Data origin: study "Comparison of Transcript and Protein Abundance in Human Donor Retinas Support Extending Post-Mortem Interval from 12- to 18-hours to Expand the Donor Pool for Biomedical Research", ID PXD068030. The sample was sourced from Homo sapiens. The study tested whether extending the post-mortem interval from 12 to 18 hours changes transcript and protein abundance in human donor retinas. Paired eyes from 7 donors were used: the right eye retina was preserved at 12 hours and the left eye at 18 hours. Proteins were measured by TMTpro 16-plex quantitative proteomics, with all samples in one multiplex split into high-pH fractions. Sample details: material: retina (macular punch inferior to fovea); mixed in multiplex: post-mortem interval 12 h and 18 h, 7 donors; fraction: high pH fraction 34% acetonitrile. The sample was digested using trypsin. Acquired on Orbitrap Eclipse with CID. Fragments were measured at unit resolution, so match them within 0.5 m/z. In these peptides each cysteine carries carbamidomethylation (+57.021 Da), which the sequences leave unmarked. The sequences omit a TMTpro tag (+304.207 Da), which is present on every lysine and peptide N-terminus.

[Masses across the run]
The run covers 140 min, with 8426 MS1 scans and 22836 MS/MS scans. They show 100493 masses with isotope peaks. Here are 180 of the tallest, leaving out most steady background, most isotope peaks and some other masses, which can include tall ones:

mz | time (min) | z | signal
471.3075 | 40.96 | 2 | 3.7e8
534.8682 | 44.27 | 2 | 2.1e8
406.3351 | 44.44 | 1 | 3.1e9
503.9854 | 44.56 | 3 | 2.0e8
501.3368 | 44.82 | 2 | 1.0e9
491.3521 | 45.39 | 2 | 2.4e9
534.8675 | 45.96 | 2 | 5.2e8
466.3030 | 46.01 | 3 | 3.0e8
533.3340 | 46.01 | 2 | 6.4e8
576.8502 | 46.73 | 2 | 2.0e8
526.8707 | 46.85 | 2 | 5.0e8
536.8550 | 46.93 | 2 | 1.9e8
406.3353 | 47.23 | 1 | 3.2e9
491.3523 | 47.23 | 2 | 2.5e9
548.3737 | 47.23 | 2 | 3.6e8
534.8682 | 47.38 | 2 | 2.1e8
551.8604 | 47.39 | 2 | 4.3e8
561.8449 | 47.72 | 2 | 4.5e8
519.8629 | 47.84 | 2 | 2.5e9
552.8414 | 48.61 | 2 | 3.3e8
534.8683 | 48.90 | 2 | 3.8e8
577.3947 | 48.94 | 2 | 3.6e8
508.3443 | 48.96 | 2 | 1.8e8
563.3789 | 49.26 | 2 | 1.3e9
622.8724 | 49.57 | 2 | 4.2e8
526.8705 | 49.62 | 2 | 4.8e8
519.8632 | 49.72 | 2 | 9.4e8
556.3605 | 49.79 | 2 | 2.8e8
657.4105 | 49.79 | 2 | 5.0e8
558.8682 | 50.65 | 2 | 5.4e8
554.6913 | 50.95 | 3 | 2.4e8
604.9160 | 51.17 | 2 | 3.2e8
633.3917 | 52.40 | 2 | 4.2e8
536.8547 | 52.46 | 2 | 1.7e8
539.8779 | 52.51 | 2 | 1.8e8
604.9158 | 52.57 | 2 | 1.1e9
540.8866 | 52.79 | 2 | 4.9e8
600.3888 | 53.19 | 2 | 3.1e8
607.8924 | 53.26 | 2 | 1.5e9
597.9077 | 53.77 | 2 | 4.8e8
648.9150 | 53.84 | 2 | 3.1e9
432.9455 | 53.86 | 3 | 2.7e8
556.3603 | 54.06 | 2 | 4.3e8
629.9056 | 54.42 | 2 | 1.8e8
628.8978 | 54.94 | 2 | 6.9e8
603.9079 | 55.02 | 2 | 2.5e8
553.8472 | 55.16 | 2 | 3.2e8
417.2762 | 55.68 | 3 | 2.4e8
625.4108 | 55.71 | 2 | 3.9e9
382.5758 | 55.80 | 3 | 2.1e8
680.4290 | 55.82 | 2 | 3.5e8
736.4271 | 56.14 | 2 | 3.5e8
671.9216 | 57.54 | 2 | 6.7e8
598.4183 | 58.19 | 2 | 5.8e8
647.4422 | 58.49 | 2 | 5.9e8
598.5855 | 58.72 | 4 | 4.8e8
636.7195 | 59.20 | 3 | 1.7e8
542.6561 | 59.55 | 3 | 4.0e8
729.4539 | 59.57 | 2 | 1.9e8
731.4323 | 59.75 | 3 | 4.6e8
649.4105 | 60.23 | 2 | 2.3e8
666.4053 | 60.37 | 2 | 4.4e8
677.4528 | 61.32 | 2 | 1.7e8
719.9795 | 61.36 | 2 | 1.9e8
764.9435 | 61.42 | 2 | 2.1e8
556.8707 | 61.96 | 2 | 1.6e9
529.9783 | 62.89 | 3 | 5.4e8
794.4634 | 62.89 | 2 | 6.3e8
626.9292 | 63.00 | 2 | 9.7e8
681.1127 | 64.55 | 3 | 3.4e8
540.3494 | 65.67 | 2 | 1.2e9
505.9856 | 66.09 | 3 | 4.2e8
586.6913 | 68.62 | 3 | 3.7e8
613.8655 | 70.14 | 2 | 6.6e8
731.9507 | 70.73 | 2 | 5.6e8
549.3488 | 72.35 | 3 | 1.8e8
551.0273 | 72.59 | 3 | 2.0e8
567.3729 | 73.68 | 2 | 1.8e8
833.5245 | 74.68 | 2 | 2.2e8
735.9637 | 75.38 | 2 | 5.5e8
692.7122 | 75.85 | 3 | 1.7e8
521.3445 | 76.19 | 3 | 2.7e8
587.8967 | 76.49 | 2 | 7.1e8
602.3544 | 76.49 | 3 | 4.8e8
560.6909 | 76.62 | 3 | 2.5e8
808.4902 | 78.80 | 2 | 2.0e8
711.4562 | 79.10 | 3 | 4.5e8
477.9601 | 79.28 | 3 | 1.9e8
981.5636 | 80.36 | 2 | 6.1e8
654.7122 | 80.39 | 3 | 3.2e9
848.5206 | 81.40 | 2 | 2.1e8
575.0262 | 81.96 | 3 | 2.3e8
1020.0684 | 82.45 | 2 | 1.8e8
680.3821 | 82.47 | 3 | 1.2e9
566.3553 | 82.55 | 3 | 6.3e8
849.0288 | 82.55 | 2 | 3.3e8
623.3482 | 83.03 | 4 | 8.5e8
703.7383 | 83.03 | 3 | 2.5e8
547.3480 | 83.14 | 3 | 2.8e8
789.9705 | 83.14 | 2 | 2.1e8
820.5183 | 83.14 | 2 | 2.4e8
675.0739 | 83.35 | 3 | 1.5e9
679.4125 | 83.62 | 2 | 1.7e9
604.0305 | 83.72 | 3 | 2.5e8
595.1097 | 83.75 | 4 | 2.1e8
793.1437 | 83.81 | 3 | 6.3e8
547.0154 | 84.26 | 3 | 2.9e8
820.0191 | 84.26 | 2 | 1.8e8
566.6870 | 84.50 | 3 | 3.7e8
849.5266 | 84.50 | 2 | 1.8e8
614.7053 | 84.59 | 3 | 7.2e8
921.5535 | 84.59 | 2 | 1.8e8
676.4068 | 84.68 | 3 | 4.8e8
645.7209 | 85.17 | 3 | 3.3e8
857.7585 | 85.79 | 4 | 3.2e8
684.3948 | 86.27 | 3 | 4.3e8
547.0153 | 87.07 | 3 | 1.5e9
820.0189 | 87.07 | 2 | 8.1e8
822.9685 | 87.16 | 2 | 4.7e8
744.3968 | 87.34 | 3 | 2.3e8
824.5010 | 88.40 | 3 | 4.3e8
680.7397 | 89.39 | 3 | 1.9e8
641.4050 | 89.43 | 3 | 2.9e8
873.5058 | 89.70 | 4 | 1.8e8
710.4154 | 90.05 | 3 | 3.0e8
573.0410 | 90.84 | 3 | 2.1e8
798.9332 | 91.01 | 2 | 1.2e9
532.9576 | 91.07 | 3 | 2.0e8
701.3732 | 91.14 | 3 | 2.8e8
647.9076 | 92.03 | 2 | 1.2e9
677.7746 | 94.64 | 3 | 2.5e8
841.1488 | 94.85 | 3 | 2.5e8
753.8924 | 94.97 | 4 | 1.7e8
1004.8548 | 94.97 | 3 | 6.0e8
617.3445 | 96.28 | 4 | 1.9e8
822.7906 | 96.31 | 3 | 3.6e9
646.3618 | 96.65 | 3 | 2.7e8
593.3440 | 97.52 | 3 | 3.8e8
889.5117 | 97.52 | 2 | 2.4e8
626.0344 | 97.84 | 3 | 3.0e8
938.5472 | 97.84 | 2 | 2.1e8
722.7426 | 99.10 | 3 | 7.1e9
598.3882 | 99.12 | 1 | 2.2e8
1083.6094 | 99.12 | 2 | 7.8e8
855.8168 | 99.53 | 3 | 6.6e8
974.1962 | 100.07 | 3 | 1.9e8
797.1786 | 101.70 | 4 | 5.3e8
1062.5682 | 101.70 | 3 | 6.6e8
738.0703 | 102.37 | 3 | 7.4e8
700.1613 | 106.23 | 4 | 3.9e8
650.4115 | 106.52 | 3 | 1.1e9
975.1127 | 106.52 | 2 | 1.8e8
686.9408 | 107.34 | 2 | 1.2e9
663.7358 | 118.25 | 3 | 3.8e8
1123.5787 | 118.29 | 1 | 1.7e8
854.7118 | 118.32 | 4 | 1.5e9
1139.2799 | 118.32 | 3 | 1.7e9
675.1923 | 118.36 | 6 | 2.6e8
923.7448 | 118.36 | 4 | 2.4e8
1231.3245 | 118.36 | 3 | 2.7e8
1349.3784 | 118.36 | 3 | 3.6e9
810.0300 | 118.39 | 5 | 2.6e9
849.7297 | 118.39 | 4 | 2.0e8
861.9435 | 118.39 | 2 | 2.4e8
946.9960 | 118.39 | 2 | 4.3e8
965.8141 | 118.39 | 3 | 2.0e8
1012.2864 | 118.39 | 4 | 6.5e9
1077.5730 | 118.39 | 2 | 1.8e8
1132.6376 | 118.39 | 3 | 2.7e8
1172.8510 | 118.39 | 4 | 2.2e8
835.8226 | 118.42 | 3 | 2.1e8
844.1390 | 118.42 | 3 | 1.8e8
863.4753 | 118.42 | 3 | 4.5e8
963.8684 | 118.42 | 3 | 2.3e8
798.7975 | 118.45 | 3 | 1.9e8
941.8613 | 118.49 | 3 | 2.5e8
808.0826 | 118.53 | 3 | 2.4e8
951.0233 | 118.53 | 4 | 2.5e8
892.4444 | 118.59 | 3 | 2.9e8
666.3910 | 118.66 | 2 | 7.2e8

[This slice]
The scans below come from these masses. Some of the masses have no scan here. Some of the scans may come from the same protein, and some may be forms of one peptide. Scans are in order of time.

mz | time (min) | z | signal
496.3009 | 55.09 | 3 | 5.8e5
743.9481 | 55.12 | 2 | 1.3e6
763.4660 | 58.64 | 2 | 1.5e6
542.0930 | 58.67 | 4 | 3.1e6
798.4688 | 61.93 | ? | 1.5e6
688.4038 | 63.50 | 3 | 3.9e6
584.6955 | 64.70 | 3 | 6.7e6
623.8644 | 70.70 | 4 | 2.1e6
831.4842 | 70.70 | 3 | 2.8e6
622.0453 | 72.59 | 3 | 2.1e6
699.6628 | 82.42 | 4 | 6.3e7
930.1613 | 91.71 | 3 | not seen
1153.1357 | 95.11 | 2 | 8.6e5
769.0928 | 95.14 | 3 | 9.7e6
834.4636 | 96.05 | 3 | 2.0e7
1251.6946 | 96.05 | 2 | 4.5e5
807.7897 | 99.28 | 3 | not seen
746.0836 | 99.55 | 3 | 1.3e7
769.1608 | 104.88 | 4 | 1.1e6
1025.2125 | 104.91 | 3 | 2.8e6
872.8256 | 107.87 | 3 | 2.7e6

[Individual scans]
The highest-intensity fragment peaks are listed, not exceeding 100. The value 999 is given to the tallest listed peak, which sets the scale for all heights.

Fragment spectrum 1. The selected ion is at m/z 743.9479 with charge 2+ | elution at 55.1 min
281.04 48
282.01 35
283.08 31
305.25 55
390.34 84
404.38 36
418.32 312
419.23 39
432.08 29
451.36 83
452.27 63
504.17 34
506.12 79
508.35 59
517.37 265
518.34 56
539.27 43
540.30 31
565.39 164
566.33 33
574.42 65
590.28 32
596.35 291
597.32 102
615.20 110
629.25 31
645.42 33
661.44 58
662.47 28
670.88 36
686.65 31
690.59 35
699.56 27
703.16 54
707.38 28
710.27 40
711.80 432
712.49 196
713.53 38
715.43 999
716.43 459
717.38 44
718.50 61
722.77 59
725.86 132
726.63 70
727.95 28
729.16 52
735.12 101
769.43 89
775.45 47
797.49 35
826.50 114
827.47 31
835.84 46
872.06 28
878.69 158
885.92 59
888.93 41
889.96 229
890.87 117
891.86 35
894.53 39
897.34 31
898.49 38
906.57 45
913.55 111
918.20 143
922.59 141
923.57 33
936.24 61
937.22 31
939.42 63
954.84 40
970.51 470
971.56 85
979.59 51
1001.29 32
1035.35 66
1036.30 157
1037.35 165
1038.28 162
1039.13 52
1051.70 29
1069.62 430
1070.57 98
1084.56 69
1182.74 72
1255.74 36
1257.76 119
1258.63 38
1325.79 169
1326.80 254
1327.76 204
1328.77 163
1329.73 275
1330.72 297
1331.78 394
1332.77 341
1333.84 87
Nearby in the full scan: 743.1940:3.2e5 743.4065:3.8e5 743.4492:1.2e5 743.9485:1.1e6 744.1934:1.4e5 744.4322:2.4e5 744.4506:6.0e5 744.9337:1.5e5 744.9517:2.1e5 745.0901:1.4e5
Fragment matches: y1 +K (451.36) | y2 +G (508.35) | y3 +G (565.39) | y4 +F (712.49) | y5 +G (769.43) | y6 +G (826.50) | y7 +S (913.55) | y8 +G (970.51) | y9 +V (1069.62) | b1 +L (418.32) | b2 +V (517.37) | b3 +G (574.42) | b4 +S (661.44) | b5 +G (718.50) | b6 +G (775.45) | b7 +F (922.59) | b8 +G (979.59) | y9-H2O (1051.70) | a1 (390.34) | a7 (894.53) | precursor-H2O(2+) (735.12) | b1 iso1 (419.23) | b2 iso1 (518.34) | y3 iso1 (566.33) | b4 iso1 (662.47) | y4 iso1 (713.53) | y6 iso1 (827.47) | b7 iso1 (923.57) | y8 iso1 (971.56) | y9 iso1 (1070.57)
Candidate sequences:
  LVGSGGFGGK 0.99

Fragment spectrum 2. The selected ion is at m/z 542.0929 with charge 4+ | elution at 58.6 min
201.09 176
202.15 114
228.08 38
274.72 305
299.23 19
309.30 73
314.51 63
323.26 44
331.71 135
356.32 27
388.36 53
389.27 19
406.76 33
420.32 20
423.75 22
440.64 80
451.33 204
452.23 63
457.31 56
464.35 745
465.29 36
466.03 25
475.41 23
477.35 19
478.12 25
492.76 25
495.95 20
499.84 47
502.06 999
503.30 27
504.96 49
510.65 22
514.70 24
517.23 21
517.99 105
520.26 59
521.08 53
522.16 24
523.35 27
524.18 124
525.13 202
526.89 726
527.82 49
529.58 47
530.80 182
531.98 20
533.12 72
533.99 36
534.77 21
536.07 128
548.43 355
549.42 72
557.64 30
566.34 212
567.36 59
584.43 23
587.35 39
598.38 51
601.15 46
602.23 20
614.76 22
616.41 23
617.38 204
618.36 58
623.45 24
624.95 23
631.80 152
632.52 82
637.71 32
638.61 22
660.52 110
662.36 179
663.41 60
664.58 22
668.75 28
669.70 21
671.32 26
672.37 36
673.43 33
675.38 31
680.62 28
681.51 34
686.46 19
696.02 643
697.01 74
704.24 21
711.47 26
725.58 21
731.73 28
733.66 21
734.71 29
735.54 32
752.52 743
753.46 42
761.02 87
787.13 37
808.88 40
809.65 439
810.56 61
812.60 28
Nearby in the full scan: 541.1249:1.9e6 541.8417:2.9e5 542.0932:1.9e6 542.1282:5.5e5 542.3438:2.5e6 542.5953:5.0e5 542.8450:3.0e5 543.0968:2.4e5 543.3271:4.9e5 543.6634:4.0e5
Fragment matches: y1 +K (451.33) | y2 +P (548.43) | y2(2+) (274.72) | y3 +N (662.36) | y3(2+) (331.71) | b4(2+) (526.89) | b6(2+) +PI (631.80) | b7(2+) +G (660.52) | b8(2+) +A (696.02) | b9(2+) +L (752.52) | b10(2+) +N (809.65) | y2 iso1 (549.42) | y3 iso1 (663.41)
Candidate sequences:
  DLSKPIGALNPK 0.99

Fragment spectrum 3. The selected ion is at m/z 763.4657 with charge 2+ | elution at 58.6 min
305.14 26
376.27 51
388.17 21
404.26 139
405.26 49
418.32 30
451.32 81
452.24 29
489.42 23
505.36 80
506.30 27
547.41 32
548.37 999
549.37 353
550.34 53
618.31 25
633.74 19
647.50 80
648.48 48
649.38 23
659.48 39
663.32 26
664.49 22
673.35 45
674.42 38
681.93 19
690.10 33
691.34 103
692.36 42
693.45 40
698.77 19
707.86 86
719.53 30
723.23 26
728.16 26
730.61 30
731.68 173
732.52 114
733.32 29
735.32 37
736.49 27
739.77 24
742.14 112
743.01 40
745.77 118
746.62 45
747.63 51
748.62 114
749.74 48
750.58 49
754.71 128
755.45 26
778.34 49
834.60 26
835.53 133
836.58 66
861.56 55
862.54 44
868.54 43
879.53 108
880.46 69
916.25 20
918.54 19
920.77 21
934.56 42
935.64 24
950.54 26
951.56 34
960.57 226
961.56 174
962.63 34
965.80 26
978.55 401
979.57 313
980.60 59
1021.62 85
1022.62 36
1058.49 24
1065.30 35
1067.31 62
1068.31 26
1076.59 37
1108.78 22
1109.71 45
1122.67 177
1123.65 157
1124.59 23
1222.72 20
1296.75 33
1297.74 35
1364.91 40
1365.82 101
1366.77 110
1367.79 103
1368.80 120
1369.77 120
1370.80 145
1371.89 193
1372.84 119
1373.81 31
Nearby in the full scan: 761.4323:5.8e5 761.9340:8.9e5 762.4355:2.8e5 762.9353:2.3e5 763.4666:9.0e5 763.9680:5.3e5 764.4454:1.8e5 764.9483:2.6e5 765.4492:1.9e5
Fragment matches: y1 +K (451.32) | y2 +P (548.37) | y3 +V (647.50) | y4 +T (748.62) | y5 +S (835.53) | y6 +W (1021.62) | y7 +T (1122.67) | b1 +V (404.26) | b2 +T (505.36) | b3 +W (691.34) | b5 +ST (879.53) | b6 +V (978.55) | b3-H2O (673.35) | b5-H2O (861.56) | b6-H2O (960.57) | a1 (376.27) | a6 (950.54) | precursor-H2O(2+) (754.71) | b1 iso1 (405.26) | y1 iso1 (452.24) | b2 iso1 (506.30) | y2 iso1 (549.37) | b3 iso1 (692.36) | y4 iso1 (749.74) | y5 iso1 (836.58) | b5 iso1 (880.46) | b6-H2O iso1 (961.56) | b6 iso1 (979.57) | y6 iso1 (1022.62) | y7 iso1 (1123.65)
Candidate sequences:
  VTWSTVPK 0.99

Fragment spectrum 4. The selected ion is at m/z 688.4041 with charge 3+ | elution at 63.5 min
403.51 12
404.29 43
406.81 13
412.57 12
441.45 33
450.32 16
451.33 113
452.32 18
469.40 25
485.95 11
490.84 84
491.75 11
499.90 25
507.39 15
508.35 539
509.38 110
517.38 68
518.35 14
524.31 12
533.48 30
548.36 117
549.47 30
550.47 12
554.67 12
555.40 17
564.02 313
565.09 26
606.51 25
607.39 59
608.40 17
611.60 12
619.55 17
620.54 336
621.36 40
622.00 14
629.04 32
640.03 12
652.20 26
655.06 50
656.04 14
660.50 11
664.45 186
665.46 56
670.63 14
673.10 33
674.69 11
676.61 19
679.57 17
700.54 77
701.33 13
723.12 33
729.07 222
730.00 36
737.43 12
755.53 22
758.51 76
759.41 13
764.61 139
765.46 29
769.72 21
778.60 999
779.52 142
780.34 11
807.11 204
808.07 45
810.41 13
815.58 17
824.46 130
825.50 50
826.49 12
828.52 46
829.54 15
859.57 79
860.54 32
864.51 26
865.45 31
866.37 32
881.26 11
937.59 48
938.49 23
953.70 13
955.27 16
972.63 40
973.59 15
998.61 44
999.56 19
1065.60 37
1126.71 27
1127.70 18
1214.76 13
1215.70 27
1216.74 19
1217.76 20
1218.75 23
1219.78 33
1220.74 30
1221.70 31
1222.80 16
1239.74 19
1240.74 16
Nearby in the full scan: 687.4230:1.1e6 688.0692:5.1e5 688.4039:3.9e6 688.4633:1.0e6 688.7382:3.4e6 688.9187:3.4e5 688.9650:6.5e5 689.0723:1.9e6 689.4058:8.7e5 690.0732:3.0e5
Fragment matches: y1 +K (451.33) | y2 +G (508.35) | y3 +V (607.39) | y4 +G (664.45) | y5 +C (824.46) | y6 +L (937.59) | y7 +Q (1065.60) | y7(2+) (533.48) | y10(2+) +GSV (655.06) | b4 (755.53) | b7 +GSV (998.61) | b7(2+) (499.90) | b8 +Q (1126.71) | b8(2+) (564.02) | b9(2+) +L (620.54) | b10(2+) +C (700.54) | b11(2+) +G (729.07) | b12(2+) +V (778.60) | b13(2+) +G (807.11) | b7-H2O(2+) (490.84) | b9-H2O (1221.70) | y1 iso1 (452.32) | y2 iso1 (509.38) | y3 iso1 (608.40) | y4 iso1 (665.46) | y5 iso1 (825.50) | y6 iso1 (938.49) | b7 iso1 (999.56) | b8 iso1 (1127.70) | b9-H2O iso1 (1222.80)
Candidate sequences:
  HLSLGSVQLCGVGK 0.99

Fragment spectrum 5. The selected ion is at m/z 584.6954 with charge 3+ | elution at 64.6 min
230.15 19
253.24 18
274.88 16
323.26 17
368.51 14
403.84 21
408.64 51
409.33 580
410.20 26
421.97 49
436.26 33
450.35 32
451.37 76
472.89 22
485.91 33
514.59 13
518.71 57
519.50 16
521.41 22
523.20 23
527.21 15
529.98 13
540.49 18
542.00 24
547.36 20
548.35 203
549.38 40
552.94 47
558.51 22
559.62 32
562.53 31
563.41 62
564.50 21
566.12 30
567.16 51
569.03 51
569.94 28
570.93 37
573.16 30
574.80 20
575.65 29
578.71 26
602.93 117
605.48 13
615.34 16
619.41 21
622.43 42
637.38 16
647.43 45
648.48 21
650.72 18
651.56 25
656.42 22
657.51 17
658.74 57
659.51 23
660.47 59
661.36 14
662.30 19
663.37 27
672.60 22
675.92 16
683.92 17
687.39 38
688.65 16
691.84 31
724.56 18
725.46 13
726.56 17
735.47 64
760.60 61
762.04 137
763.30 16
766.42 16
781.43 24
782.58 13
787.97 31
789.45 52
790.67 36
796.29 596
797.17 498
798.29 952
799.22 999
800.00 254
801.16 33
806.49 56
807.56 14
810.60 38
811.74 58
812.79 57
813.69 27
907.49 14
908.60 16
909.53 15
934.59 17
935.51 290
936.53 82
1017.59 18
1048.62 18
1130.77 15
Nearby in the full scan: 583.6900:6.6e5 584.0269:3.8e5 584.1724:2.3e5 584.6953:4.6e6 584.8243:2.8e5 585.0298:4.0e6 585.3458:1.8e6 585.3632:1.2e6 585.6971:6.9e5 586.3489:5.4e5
Fragment matches: y1 +K (451.37) | y2 +P (548.35) | y4(2+) +IR (409.33) | b1 +M (436.26) | b3 +SV (622.43) | b4 +L (735.47) | b5 +A (806.49) | b6 +E (935.51) | b8(2+) +IR (602.93) | b9(2+) +P (651.56) | y2 iso1 (549.38) | b5 iso1 (807.56) | b6 iso1 (936.53)
Candidate sequences:
  MSVLAEIRPK 0.99

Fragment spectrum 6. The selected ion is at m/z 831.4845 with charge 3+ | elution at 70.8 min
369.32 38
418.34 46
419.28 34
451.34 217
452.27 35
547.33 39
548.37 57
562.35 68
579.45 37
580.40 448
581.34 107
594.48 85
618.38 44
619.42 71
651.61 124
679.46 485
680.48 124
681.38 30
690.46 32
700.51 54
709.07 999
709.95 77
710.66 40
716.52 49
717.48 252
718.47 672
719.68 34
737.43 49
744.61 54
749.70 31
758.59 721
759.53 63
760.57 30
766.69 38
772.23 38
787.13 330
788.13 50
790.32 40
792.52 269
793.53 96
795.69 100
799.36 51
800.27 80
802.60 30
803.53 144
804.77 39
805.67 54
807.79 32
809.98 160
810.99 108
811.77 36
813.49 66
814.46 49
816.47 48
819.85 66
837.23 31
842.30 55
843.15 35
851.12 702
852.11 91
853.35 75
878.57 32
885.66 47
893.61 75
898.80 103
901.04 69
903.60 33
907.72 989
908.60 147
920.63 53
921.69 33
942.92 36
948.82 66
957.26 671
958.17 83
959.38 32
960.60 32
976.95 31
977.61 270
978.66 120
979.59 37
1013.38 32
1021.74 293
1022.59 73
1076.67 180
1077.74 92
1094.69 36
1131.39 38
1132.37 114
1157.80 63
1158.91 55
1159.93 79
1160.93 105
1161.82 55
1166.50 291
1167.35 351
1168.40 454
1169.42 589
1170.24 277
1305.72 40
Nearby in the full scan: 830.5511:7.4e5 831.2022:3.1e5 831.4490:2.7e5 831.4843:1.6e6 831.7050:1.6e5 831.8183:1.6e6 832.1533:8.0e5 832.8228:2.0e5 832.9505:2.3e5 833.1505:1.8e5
Fragment matches: y1 +K (451.34) | y2 +E (580.40) | y3 +V (679.46) | y4 +L (792.52) | y5 +Q (920.63) | y6 +G (977.61) | y7 +V (1076.67) | y9 +ND (1305.72) | y12(2+) +YTW (878.57) | b4(2+) (594.48) | b5(2+) +N (651.61) | b6(2+) +D (709.07) | b7(2+) +V (758.59) | b8(2+) +G (787.13) | b9(2+) +Q (851.12) | b10(2+) +L (907.72) | b11(2+) +V (957.26) | b12(2+) +E (1021.74) | y2-H2O (562.35) | y5-NH3 (903.60) | y1 iso1 (452.27) | y2 iso1 (581.34) | y3 iso1 (680.48) | y4 iso1 (793.53) | y5 iso1 (921.69) | y6 iso1 (978.66) | y7 iso1 (1077.74)
Candidate sequences:
  KYTWNDVGQLVEK 0.99

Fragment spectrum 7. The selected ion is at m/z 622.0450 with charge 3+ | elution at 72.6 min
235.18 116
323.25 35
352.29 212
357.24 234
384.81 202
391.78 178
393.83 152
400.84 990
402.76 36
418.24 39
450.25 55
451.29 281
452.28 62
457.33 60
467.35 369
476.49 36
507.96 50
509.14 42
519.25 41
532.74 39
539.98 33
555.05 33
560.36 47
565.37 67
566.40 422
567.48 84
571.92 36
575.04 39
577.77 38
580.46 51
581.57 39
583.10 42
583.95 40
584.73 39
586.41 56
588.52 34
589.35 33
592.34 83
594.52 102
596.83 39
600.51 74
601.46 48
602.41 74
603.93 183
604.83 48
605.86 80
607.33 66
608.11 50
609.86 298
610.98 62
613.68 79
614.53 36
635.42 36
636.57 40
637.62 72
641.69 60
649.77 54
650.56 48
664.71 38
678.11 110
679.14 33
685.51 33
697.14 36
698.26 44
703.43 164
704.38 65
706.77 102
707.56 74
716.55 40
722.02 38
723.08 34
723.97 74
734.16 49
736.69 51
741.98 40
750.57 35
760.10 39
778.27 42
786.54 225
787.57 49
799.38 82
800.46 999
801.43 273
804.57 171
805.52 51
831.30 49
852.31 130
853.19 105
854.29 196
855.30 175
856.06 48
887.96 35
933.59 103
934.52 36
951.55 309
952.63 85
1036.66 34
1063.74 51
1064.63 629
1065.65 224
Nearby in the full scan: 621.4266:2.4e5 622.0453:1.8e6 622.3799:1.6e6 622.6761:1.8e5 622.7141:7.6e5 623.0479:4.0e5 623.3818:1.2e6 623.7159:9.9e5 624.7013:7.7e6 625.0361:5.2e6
Fragment matches: y1 +K (451.29) | y2 +D (566.40) | y4 +PH (800.46) | y4(2+) (400.84) | b1 +I (418.24) | b3 +AL (602.41) | b5 +TT (804.57) | b6 +F (951.55) | b7 +I (1064.63) | b5-H2O (786.54) | b5-H2O(2+) (393.83) | b6-H2O (933.59) | b6-H2O(2+) (467.35) | y3(2+) or b4(2+) (352.29) | y3 or b4 (703.43) | y1 iso1 (452.28) | y2 iso1 (567.48) | b5-H2O iso1 (787.57) | y4 iso1 (801.43) | b5 iso1 (805.52) | b6-H2O iso1 (934.52) | b6 iso1 (952.63) | b7 iso1 (1065.65)
Candidate sequences:
  IALTTFIPHDK 0.99

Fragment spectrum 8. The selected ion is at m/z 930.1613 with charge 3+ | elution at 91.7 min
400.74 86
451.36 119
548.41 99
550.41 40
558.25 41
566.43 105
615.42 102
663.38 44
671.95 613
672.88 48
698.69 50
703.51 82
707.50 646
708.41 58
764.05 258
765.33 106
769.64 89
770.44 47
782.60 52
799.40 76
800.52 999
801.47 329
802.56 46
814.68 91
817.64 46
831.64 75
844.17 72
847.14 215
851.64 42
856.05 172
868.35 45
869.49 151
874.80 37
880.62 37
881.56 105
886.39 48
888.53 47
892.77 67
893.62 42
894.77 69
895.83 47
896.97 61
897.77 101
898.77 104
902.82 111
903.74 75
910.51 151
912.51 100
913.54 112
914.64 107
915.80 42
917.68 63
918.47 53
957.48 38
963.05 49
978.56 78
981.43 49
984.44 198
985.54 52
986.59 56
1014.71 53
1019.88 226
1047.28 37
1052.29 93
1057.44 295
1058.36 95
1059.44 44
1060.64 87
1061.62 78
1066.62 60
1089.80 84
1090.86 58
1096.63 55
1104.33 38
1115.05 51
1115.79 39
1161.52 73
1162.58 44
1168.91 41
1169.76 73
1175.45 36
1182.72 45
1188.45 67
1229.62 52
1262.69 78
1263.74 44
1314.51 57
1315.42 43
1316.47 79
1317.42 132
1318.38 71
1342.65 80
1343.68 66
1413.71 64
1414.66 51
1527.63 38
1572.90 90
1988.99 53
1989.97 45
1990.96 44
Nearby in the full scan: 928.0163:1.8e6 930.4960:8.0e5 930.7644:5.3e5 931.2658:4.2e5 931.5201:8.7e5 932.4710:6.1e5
Against scan 7, this peptide measures about 924.35 Da heavier. The peaks in common include scan 7's y1, y2, y4 and y4(2+). Moved by the same mass: scan 7's b1 to 1342.65 (b9 here), b7 to 1988.99 (b15 here).
Fragment matches: y1 +K (451.36) | y2 +D (566.43) | y3 +H (703.51) | y4 +P (800.52) | y4(2+) (400.74) | y5 +I (913.54) | y6 +F (1060.64) | y8 +TT (1262.69) | y13(2+) (902.82) | b5 (869.49) | b6 +D (984.44) | b8 +MN (1229.62) | b8(2+) (615.42) | b9 +I (1342.65) | b9(2+) (671.95) | b10 +A (1413.71) | b10(2+) (707.50) | b11(2+) +L (764.05) | b12(2+) +T (814.68) | b15 +TFI (1988.99) | y2-H2O (548.41) | b13-H2O(2+) (856.05) | y4 iso1 (801.47) | b6 iso1 (985.54) | y8 iso1 (1263.74) | b9 iso1 (1343.68) | b10 iso1 (1414.66) | b15 iso1 (1989.97)
Candidate sequences:
  FGCTVDMNIALTTFIPHDK 0.99

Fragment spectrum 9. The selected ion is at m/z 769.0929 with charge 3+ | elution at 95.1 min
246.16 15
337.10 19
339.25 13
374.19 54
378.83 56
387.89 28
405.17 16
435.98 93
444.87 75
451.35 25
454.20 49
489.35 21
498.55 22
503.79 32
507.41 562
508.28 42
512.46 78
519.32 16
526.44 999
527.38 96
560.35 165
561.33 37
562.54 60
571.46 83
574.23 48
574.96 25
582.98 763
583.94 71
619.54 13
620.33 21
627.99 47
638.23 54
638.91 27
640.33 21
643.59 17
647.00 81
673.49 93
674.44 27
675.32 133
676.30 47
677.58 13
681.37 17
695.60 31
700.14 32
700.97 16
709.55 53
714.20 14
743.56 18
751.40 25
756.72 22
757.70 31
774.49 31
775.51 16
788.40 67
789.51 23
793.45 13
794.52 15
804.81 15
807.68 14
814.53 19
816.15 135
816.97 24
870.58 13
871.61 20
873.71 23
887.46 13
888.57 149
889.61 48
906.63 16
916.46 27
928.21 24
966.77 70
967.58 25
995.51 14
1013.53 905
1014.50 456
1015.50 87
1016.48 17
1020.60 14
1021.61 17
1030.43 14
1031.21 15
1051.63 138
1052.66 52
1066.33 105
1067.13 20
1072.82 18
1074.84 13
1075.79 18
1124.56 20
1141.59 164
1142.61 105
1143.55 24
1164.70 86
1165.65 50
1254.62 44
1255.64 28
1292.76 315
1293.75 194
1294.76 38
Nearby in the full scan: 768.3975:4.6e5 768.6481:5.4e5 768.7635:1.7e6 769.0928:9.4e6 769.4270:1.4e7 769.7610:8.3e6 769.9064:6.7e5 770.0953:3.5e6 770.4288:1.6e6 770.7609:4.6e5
Fragment matches: y3 +QAR (374.19) | y5 +DW (675.32) | y6 +L (788.40) | y7 +Q (916.46) | y8 +P (1013.53) | y8(2+) (507.41) | y9 +Q (1141.59) | y9(2+) (571.46) | y10 +L (1254.62) | y10(2+) (627.99) | y11(2+) +Y (709.55) | b2 +LA (489.35) | b4 +AL (673.49) | b5 +T (774.49) | b6 +N (888.57) | b7 +Y (1051.63) | b7(2+) (526.44) | b8 +L (1164.70) | b8(2+) (582.98) | b9 +Q (1292.76) | b9(2+) (647.00) | b10(2+) +P (695.60) | b12(2+) +QL (816.15) | b16(2+) (1066.33) | y9-NH3 (1124.56) | b6-NH3 (871.61) | y4 or b3 (560.35) | b4 iso1 (674.44) | y5 iso1 (676.30) | b5 iso1 (775.51) | y6 iso1 (789.51) | b6 iso1 (889.61) | y8 iso1 (1014.50) | b7 iso1 (1052.66) | y9 iso1 (1142.61) | b8 iso1 (1165.65) | y10 iso1 (1255.64) | b9 iso1 (1293.75)
Candidate sequences:
  LAALTNYLQPQLDWQAR 0.99

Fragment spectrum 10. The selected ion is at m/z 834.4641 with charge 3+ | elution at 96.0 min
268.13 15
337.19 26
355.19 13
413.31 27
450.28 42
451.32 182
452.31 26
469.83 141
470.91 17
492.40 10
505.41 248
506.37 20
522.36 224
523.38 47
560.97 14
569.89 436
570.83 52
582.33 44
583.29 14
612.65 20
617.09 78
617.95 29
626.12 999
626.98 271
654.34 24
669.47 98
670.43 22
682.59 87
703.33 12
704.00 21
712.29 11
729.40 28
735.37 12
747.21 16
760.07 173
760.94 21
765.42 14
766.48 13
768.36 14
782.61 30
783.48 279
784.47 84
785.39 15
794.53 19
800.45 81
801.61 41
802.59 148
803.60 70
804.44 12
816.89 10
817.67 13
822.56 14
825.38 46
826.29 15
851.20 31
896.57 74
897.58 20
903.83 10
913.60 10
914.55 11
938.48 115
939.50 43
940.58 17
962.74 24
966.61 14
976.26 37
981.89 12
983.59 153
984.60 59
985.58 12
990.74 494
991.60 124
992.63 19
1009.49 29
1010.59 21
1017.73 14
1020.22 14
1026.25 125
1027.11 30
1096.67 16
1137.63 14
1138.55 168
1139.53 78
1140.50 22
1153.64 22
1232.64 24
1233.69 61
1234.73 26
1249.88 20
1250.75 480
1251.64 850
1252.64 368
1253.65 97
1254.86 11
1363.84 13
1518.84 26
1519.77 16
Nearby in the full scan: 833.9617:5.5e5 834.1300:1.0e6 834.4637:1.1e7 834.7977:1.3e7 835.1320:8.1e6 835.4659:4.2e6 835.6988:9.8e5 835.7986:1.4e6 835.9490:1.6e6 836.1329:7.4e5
Fragment matches: y1 +K (451.32) | y2 +A (522.36) | y3 +F (669.47) | y4 +N (783.48) | y5 +I (896.57) | y6 +S (983.59) | y8 +GL (1153.64) | y9 +P (1250.75) | y9(2+) (626.12) | y10 +I (1363.84) | y10(2+) (682.59) | y12(2+) +AE (782.61) | b3 +SMM (654.34) | b6 +GGG (825.38) | b7 +L (938.48) | b7(2+) (469.83) | b8 +A (1009.49) | b9 +E (1138.55) | b9(2+) (569.89) | b10 +I (1251.64) | b13 +PGL (1518.84) | b13(2+) (760.07) | b17(2+) (990.74) | b18(2+) +A (1026.25) | y1 iso1 (452.31) | y3 iso1 (670.43) | y4 iso1 (784.47) | b6 iso1 (826.29) | y5 iso1 (897.58) | b7 iso1 (939.50) | y6 iso1 (984.60) | b8 iso1 (1010.59) | b9 iso1 (1139.53) | b10 iso1 (1252.64) | b13 iso1 (1519.77)
Candidate sequences:
  SMMGGGLAEIPGLSINFAK 0.99

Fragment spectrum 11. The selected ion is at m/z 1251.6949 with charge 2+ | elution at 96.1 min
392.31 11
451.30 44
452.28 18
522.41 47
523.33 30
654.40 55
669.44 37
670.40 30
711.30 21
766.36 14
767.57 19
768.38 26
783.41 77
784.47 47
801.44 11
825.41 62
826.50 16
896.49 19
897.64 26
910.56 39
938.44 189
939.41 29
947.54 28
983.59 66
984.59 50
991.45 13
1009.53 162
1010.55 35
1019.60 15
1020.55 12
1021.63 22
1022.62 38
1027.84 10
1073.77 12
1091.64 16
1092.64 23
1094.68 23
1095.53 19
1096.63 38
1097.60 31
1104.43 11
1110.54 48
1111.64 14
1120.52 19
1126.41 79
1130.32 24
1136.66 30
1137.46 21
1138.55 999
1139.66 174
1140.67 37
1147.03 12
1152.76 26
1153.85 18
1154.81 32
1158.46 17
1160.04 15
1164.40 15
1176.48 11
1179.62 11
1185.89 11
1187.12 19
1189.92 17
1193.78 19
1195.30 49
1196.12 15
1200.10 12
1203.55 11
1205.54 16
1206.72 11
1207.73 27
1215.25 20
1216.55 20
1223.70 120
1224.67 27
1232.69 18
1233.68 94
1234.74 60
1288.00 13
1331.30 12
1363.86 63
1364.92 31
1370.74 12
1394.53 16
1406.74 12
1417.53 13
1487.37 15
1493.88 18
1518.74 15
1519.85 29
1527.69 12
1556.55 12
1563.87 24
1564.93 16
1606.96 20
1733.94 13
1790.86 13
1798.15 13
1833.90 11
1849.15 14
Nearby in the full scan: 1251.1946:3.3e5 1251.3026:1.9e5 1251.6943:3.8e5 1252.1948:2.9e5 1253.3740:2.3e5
Fragment matches: y1 +K (451.30) | y2 +A (522.41) | y3 +F (669.44) | y4 +N (783.41) | y6 +SI (983.59) | y7 +L (1096.63) | y10 +IPG (1363.86) | y12 +AE (1563.87) | b2 +SM (523.33) | b3 +M (654.40) | b4 +G (711.30) | b5 +G (768.38) | b6 +G (825.41) | b7 +L (938.44) | b8 +A (1009.53) | b9 +E (1138.55) | y8-NH3 (1136.66) | a7 (910.56) | a9 (1110.54) | a10 (1223.70) | b10-H2O or y9-NH3 (1233.68) | y1 iso1 (452.28) | y4 iso1 (784.47) | b6 iso1 (826.50) | b7 iso1 (939.41) | y6 iso1 (984.59) | b8 iso1 (1010.55) | y7 iso1 (1097.60) | y8-NH3 iso1 (1137.46) | b9 iso1 (1139.66) | y10 iso1 (1364.92) | y12 iso1 (1564.93)
Candidate sequences:
  SMMGGGLAEIPGLSINFAK with an M+1 precursor 0.99

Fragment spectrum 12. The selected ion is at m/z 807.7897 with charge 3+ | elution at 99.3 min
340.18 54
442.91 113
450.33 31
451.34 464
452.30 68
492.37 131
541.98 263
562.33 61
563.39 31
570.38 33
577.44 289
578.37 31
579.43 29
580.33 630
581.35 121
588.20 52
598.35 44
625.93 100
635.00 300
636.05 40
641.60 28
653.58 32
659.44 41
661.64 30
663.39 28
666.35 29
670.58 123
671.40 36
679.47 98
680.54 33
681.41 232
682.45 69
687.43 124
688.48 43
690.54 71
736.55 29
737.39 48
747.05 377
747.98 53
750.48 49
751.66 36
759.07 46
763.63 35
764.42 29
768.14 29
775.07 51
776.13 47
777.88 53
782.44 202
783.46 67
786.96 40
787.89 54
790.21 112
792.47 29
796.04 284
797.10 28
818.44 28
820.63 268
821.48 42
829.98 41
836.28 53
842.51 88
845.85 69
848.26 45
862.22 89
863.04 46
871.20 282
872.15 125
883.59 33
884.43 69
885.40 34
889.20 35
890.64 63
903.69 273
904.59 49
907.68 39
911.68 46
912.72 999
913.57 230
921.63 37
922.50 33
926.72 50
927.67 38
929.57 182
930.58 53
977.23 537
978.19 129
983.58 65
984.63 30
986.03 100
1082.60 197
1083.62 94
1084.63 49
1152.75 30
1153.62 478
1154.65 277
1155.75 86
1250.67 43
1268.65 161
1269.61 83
Fragment matches: y1 +K (451.34) | y2 +E (580.33) | y3 +T (681.41) | y4 +T (782.44) | y5 +F (929.57) | y8 +PEL (1268.65) | y8(2+) (635.00) | y9(2+) +A (670.58) | b3 +FTI (666.35) | b4 +A (737.39) | b5 +M[Oxidation] (884.43) | b5(2+) (442.91) | b6 +V (983.58) | b6(2+) (492.37) | b7 +V (1082.60) | b7(2+) (541.98) | b8 +A (1153.62) | b8(2+) (577.44) | b9 +P (1250.67) | b11(2+) +EL (747.05) | b12(2+) +F (820.63) | b13(2+) +T (871.20) | y2-H2O (562.33) | y3-H2O (663.39) | b13-H2O(2+) (862.22) | b14-H2O(2+) (912.72) | b15-H2O(2+) (977.23) | b9(2+) or y8-H2O(2+) (625.93) | b15(2+) or y15(2+) (986.03) | y2 iso1 (581.35) | y3 iso1 (682.45) | y4 iso1 (783.46) | b5 iso1 (885.40) | y5 iso1 (930.58) | b6 iso1 (984.63) | b7 iso1 (1083.62) | y8 iso1 (1269.61)
Candidate sequences:
  FTIAM[Oxidation]VVAPELFTTEK 0.99

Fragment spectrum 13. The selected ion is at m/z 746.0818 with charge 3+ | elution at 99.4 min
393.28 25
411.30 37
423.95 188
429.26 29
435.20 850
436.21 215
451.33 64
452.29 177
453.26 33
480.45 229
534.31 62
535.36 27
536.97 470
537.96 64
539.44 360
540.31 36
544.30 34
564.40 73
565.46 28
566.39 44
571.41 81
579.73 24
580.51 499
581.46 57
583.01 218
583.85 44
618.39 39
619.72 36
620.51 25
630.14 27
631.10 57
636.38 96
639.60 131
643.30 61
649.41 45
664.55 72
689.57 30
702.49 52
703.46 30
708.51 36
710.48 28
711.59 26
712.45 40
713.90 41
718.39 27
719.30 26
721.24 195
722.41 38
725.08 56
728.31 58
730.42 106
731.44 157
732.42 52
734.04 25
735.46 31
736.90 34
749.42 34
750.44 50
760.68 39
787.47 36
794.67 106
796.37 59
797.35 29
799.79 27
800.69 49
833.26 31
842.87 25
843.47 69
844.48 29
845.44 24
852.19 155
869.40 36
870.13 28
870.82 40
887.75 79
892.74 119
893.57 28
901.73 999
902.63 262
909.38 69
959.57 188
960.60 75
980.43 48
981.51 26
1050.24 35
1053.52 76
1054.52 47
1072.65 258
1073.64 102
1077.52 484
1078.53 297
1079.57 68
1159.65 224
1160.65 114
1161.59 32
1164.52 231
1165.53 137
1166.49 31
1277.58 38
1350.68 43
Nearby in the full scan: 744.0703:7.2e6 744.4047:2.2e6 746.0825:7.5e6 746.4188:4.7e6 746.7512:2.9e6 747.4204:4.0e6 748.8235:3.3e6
Fragment matches: y3 +PYR (435.20) | y4 +V (534.31) | y6 +M[Oxidation]D (796.37) | y7 +L (909.38) | y8 +A (980.43) | y9 +P (1077.52) | y9(2+) (539.44) | y10 +S (1164.52) | y10(2+) (583.01) | y11 +L (1277.58) | y11(2+) (639.60) | b1 +F (452.29) | b3 +PS (636.38) | b4 +L (749.42) | b5(2+) +P (423.95) | b6 +I (959.57) | b6(2+) (480.45) | b7 +L (1072.65) | b7(2+) (536.97) | b8 +S (1159.65) | b8(2+) (580.51) | b11(2+) +PAL (721.24) | b12(2+) +M[Oxidation] (794.67) | b13(2+) +D (852.19) | b14(2+) +V (901.73) | b4-H2O (731.44) | b8-H2O(2+) (571.41) | b14-H2O(2+) or y16(2+) (892.74) | y3 iso1 (436.21) | b1 iso1 (453.26) | y4 iso1 (535.36) | b4-H2O iso1 (732.42) | y6 iso1 (797.35) | b6 iso1 (960.60) | y8 iso1 (981.51) | b7 iso1 (1073.64) | y9 iso1 (1078.53) | b8 iso1 (1160.65) | y10 iso1 (1165.53)
Candidate sequences:
  FPSLPILSPALM[Oxidation]DVPYR 0.99

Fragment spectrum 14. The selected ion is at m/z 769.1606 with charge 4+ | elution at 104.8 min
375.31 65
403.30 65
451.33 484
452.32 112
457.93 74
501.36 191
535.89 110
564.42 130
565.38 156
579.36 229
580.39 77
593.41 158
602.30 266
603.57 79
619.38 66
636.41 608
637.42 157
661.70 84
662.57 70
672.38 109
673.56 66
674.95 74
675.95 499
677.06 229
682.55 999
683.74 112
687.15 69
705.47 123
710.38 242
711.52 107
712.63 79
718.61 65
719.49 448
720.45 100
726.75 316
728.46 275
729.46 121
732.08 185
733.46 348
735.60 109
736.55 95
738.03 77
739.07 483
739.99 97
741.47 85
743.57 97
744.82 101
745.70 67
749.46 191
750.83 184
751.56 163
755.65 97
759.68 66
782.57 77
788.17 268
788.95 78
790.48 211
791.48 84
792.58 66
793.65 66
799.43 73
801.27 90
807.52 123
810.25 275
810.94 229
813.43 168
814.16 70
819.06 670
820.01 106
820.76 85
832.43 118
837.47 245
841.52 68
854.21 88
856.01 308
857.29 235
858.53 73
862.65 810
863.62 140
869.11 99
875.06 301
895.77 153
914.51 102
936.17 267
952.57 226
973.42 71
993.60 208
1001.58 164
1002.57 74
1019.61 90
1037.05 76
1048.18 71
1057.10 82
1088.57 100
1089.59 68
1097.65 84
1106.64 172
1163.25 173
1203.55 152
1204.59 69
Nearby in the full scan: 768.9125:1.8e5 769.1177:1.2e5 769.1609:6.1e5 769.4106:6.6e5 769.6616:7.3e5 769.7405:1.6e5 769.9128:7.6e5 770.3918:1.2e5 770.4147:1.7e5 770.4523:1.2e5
Fragment matches: y1 +K (451.33) | y2 +Q (579.36) | y3 +G (636.41) | y4 +I (749.46) | y4(2+) (375.31) | y10(2+) (682.55) | y11(2+) +L (739.07) | y12(2+) +C (819.06) | y14(2+) +FS (936.17) | y15(2+) +D (993.60) | y16(2+) +S (1037.05) | b2 +FI (565.38) | b3 +Y (728.46) | b5 +EG (914.51) | b6 +S (1001.58) | b7 +S (1088.57) | b8 +D (1203.55) | b9(2+) +F (675.95) | b10(2+) +S (719.49) | b11(2+) +C (799.43) | b12(2+) +L (856.01) | b16(2+) (1057.10) | b17(2+) +V (1106.64) | b18(2+) +I (1163.25) | y3-NH3 (619.38) | b3-H2O (710.38) | b11-H2O(2+) (790.48) | b15-H2O(2+) (1019.61) | b16-H2O(2+) (1048.18) | b17-H2O(2+) (1097.65) | y5 or y13(2+) (862.65) | y2 iso1 (580.39) | y3 iso1 (637.42) | b3-H2O iso1 (711.52) | b3 iso1 (729.46) | b6 iso1 (1002.57) | b7 iso1 (1089.59) | b8 iso1 (1204.59)
Candidate sequences:
  FIYEGSSDFSCLPTFGVIIGQK 0.99

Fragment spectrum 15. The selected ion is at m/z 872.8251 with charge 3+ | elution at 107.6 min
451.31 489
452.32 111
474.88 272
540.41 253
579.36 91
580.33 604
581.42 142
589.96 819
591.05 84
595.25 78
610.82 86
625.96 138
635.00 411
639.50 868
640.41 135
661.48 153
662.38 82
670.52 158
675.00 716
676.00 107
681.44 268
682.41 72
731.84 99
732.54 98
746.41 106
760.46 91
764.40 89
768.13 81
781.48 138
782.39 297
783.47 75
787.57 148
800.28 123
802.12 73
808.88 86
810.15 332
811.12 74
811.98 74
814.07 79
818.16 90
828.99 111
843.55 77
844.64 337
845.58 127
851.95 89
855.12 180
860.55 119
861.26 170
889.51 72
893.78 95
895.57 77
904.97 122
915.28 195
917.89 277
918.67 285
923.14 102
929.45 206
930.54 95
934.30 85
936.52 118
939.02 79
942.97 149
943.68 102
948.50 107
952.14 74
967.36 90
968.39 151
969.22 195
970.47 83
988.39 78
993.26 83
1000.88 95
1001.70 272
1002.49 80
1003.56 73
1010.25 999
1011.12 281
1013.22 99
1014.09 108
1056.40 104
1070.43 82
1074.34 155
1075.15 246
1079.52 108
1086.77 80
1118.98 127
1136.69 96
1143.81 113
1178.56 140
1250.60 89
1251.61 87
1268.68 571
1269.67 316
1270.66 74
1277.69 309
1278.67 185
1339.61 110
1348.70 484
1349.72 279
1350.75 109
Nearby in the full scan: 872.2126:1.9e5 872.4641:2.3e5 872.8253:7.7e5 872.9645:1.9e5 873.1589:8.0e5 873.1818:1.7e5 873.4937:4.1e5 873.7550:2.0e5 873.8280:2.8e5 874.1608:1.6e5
Relative to scan 12, the neutral mass is about 195.11 Da heavier. The peaks in common include scan 12's y1, y2, y3, y4, y5, y8, y8(2+) and y9(2+). Shifted by that mass, divided by the ion's charge: scan 12's b5 to 1079.52 (b7 here), b6 to 1178.56 (b8 here), b6(2+) to 589.96 (b8(2+) here), b7 to 1277.69 (b9 here), b7(2+) to 639.50 (b9(2+) here).
Fragment matches: y1 +K (451.31) | y2 +E (580.33) | y3 +T (681.44) | y4 +T (782.39) | y5 +F (929.45) | y8 +PEL (1268.68) | y8(2+) (635.00) | y9(2+) +A (670.52) | b4 (764.40) | b6 +IA (948.50) | b7 +M (1079.52) | b8 +V (1178.56) | b8(2+) (589.96) | b9 +V (1277.69) | b9(2+) (639.50) | b10 +A (1348.70) | b10(2+) (675.00) | b13(2+) +PEL (844.64) | b4-H2O (746.41) | b16-H2O(2+) (1010.25) | y1 iso1 (452.32) | y2 iso1 (581.42) | y3 iso1 (682.41) | y4 iso1 (783.47) | y8 iso1 (1269.67) | b9 iso1 (1278.67) | b10 iso1 (1349.72)
Candidate sequences:
  PNFTIAMVVAPELFTTEK 0.99

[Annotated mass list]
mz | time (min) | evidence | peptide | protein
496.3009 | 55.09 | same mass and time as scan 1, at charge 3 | LVGSGGFGGK | HSD17B4
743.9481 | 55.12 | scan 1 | LVGSGGFGGK | HSD17B4
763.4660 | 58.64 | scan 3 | VTWSTVPK | CHL1
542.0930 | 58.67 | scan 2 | DLSKPIGALNPK | NBEA (or a close relative)
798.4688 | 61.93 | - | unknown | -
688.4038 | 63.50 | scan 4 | HLSLGSVQLCGVGK | AGL
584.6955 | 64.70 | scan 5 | MSVLAEIRPK | AGL
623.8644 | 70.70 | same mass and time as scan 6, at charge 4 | KYTWNDVGQLVEK | AGL
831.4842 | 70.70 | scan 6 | KYTWNDVGQLVEK | AGL
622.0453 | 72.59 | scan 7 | IALTTFIPHDK | AGL
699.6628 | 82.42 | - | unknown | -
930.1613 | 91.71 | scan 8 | FGCTVDMNIALTTFIPHDK | AGL
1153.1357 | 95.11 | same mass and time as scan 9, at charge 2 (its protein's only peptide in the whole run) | LAALTNYLQPQLDWQAR | TANGO2 (rests on one peptide)
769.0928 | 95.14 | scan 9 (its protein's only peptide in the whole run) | LAALTNYLQPQLDWQAR | TANGO2 (rests on one peptide)
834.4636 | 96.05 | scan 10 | SMMGGGLAEIPGLSINFAK | HSD17B4
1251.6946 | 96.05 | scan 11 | SMMGGGLAEIPGLSINFAK with an M+1 precursor | HSD17B4
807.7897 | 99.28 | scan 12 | FTIAM[Oxidation]VVAPELFTTEK | AGL
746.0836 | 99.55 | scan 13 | FPSLPILSPALM[Oxidation]DVPYR | AGL
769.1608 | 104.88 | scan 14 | FIYEGSSDFSCLPTFGVIIGQK | HSD17B4
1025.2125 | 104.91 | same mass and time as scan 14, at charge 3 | FIYEGSSDFSCLPTFGVIIGQK | HSD17B4
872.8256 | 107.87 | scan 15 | PNFTIAMVVAPELFTTEK | AGL

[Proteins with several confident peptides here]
- Scans 1, 10, 11 and 14: 3 peptides of Peroxisomal multifunctional enzyme type 2 (HSD17B4, P51659). These scans cover residues 363-403 and 463-472 of its 736 residues.
- Scans 4, 5, 6, 7, 8, 12, 13 and 15: 8 peptides of Glycogen debranching enzyme (AGL, P35573). These scans cover residues 191-203, 344-362, 940-949, 1039-1069 and 1379-1396 of its 1532 residues.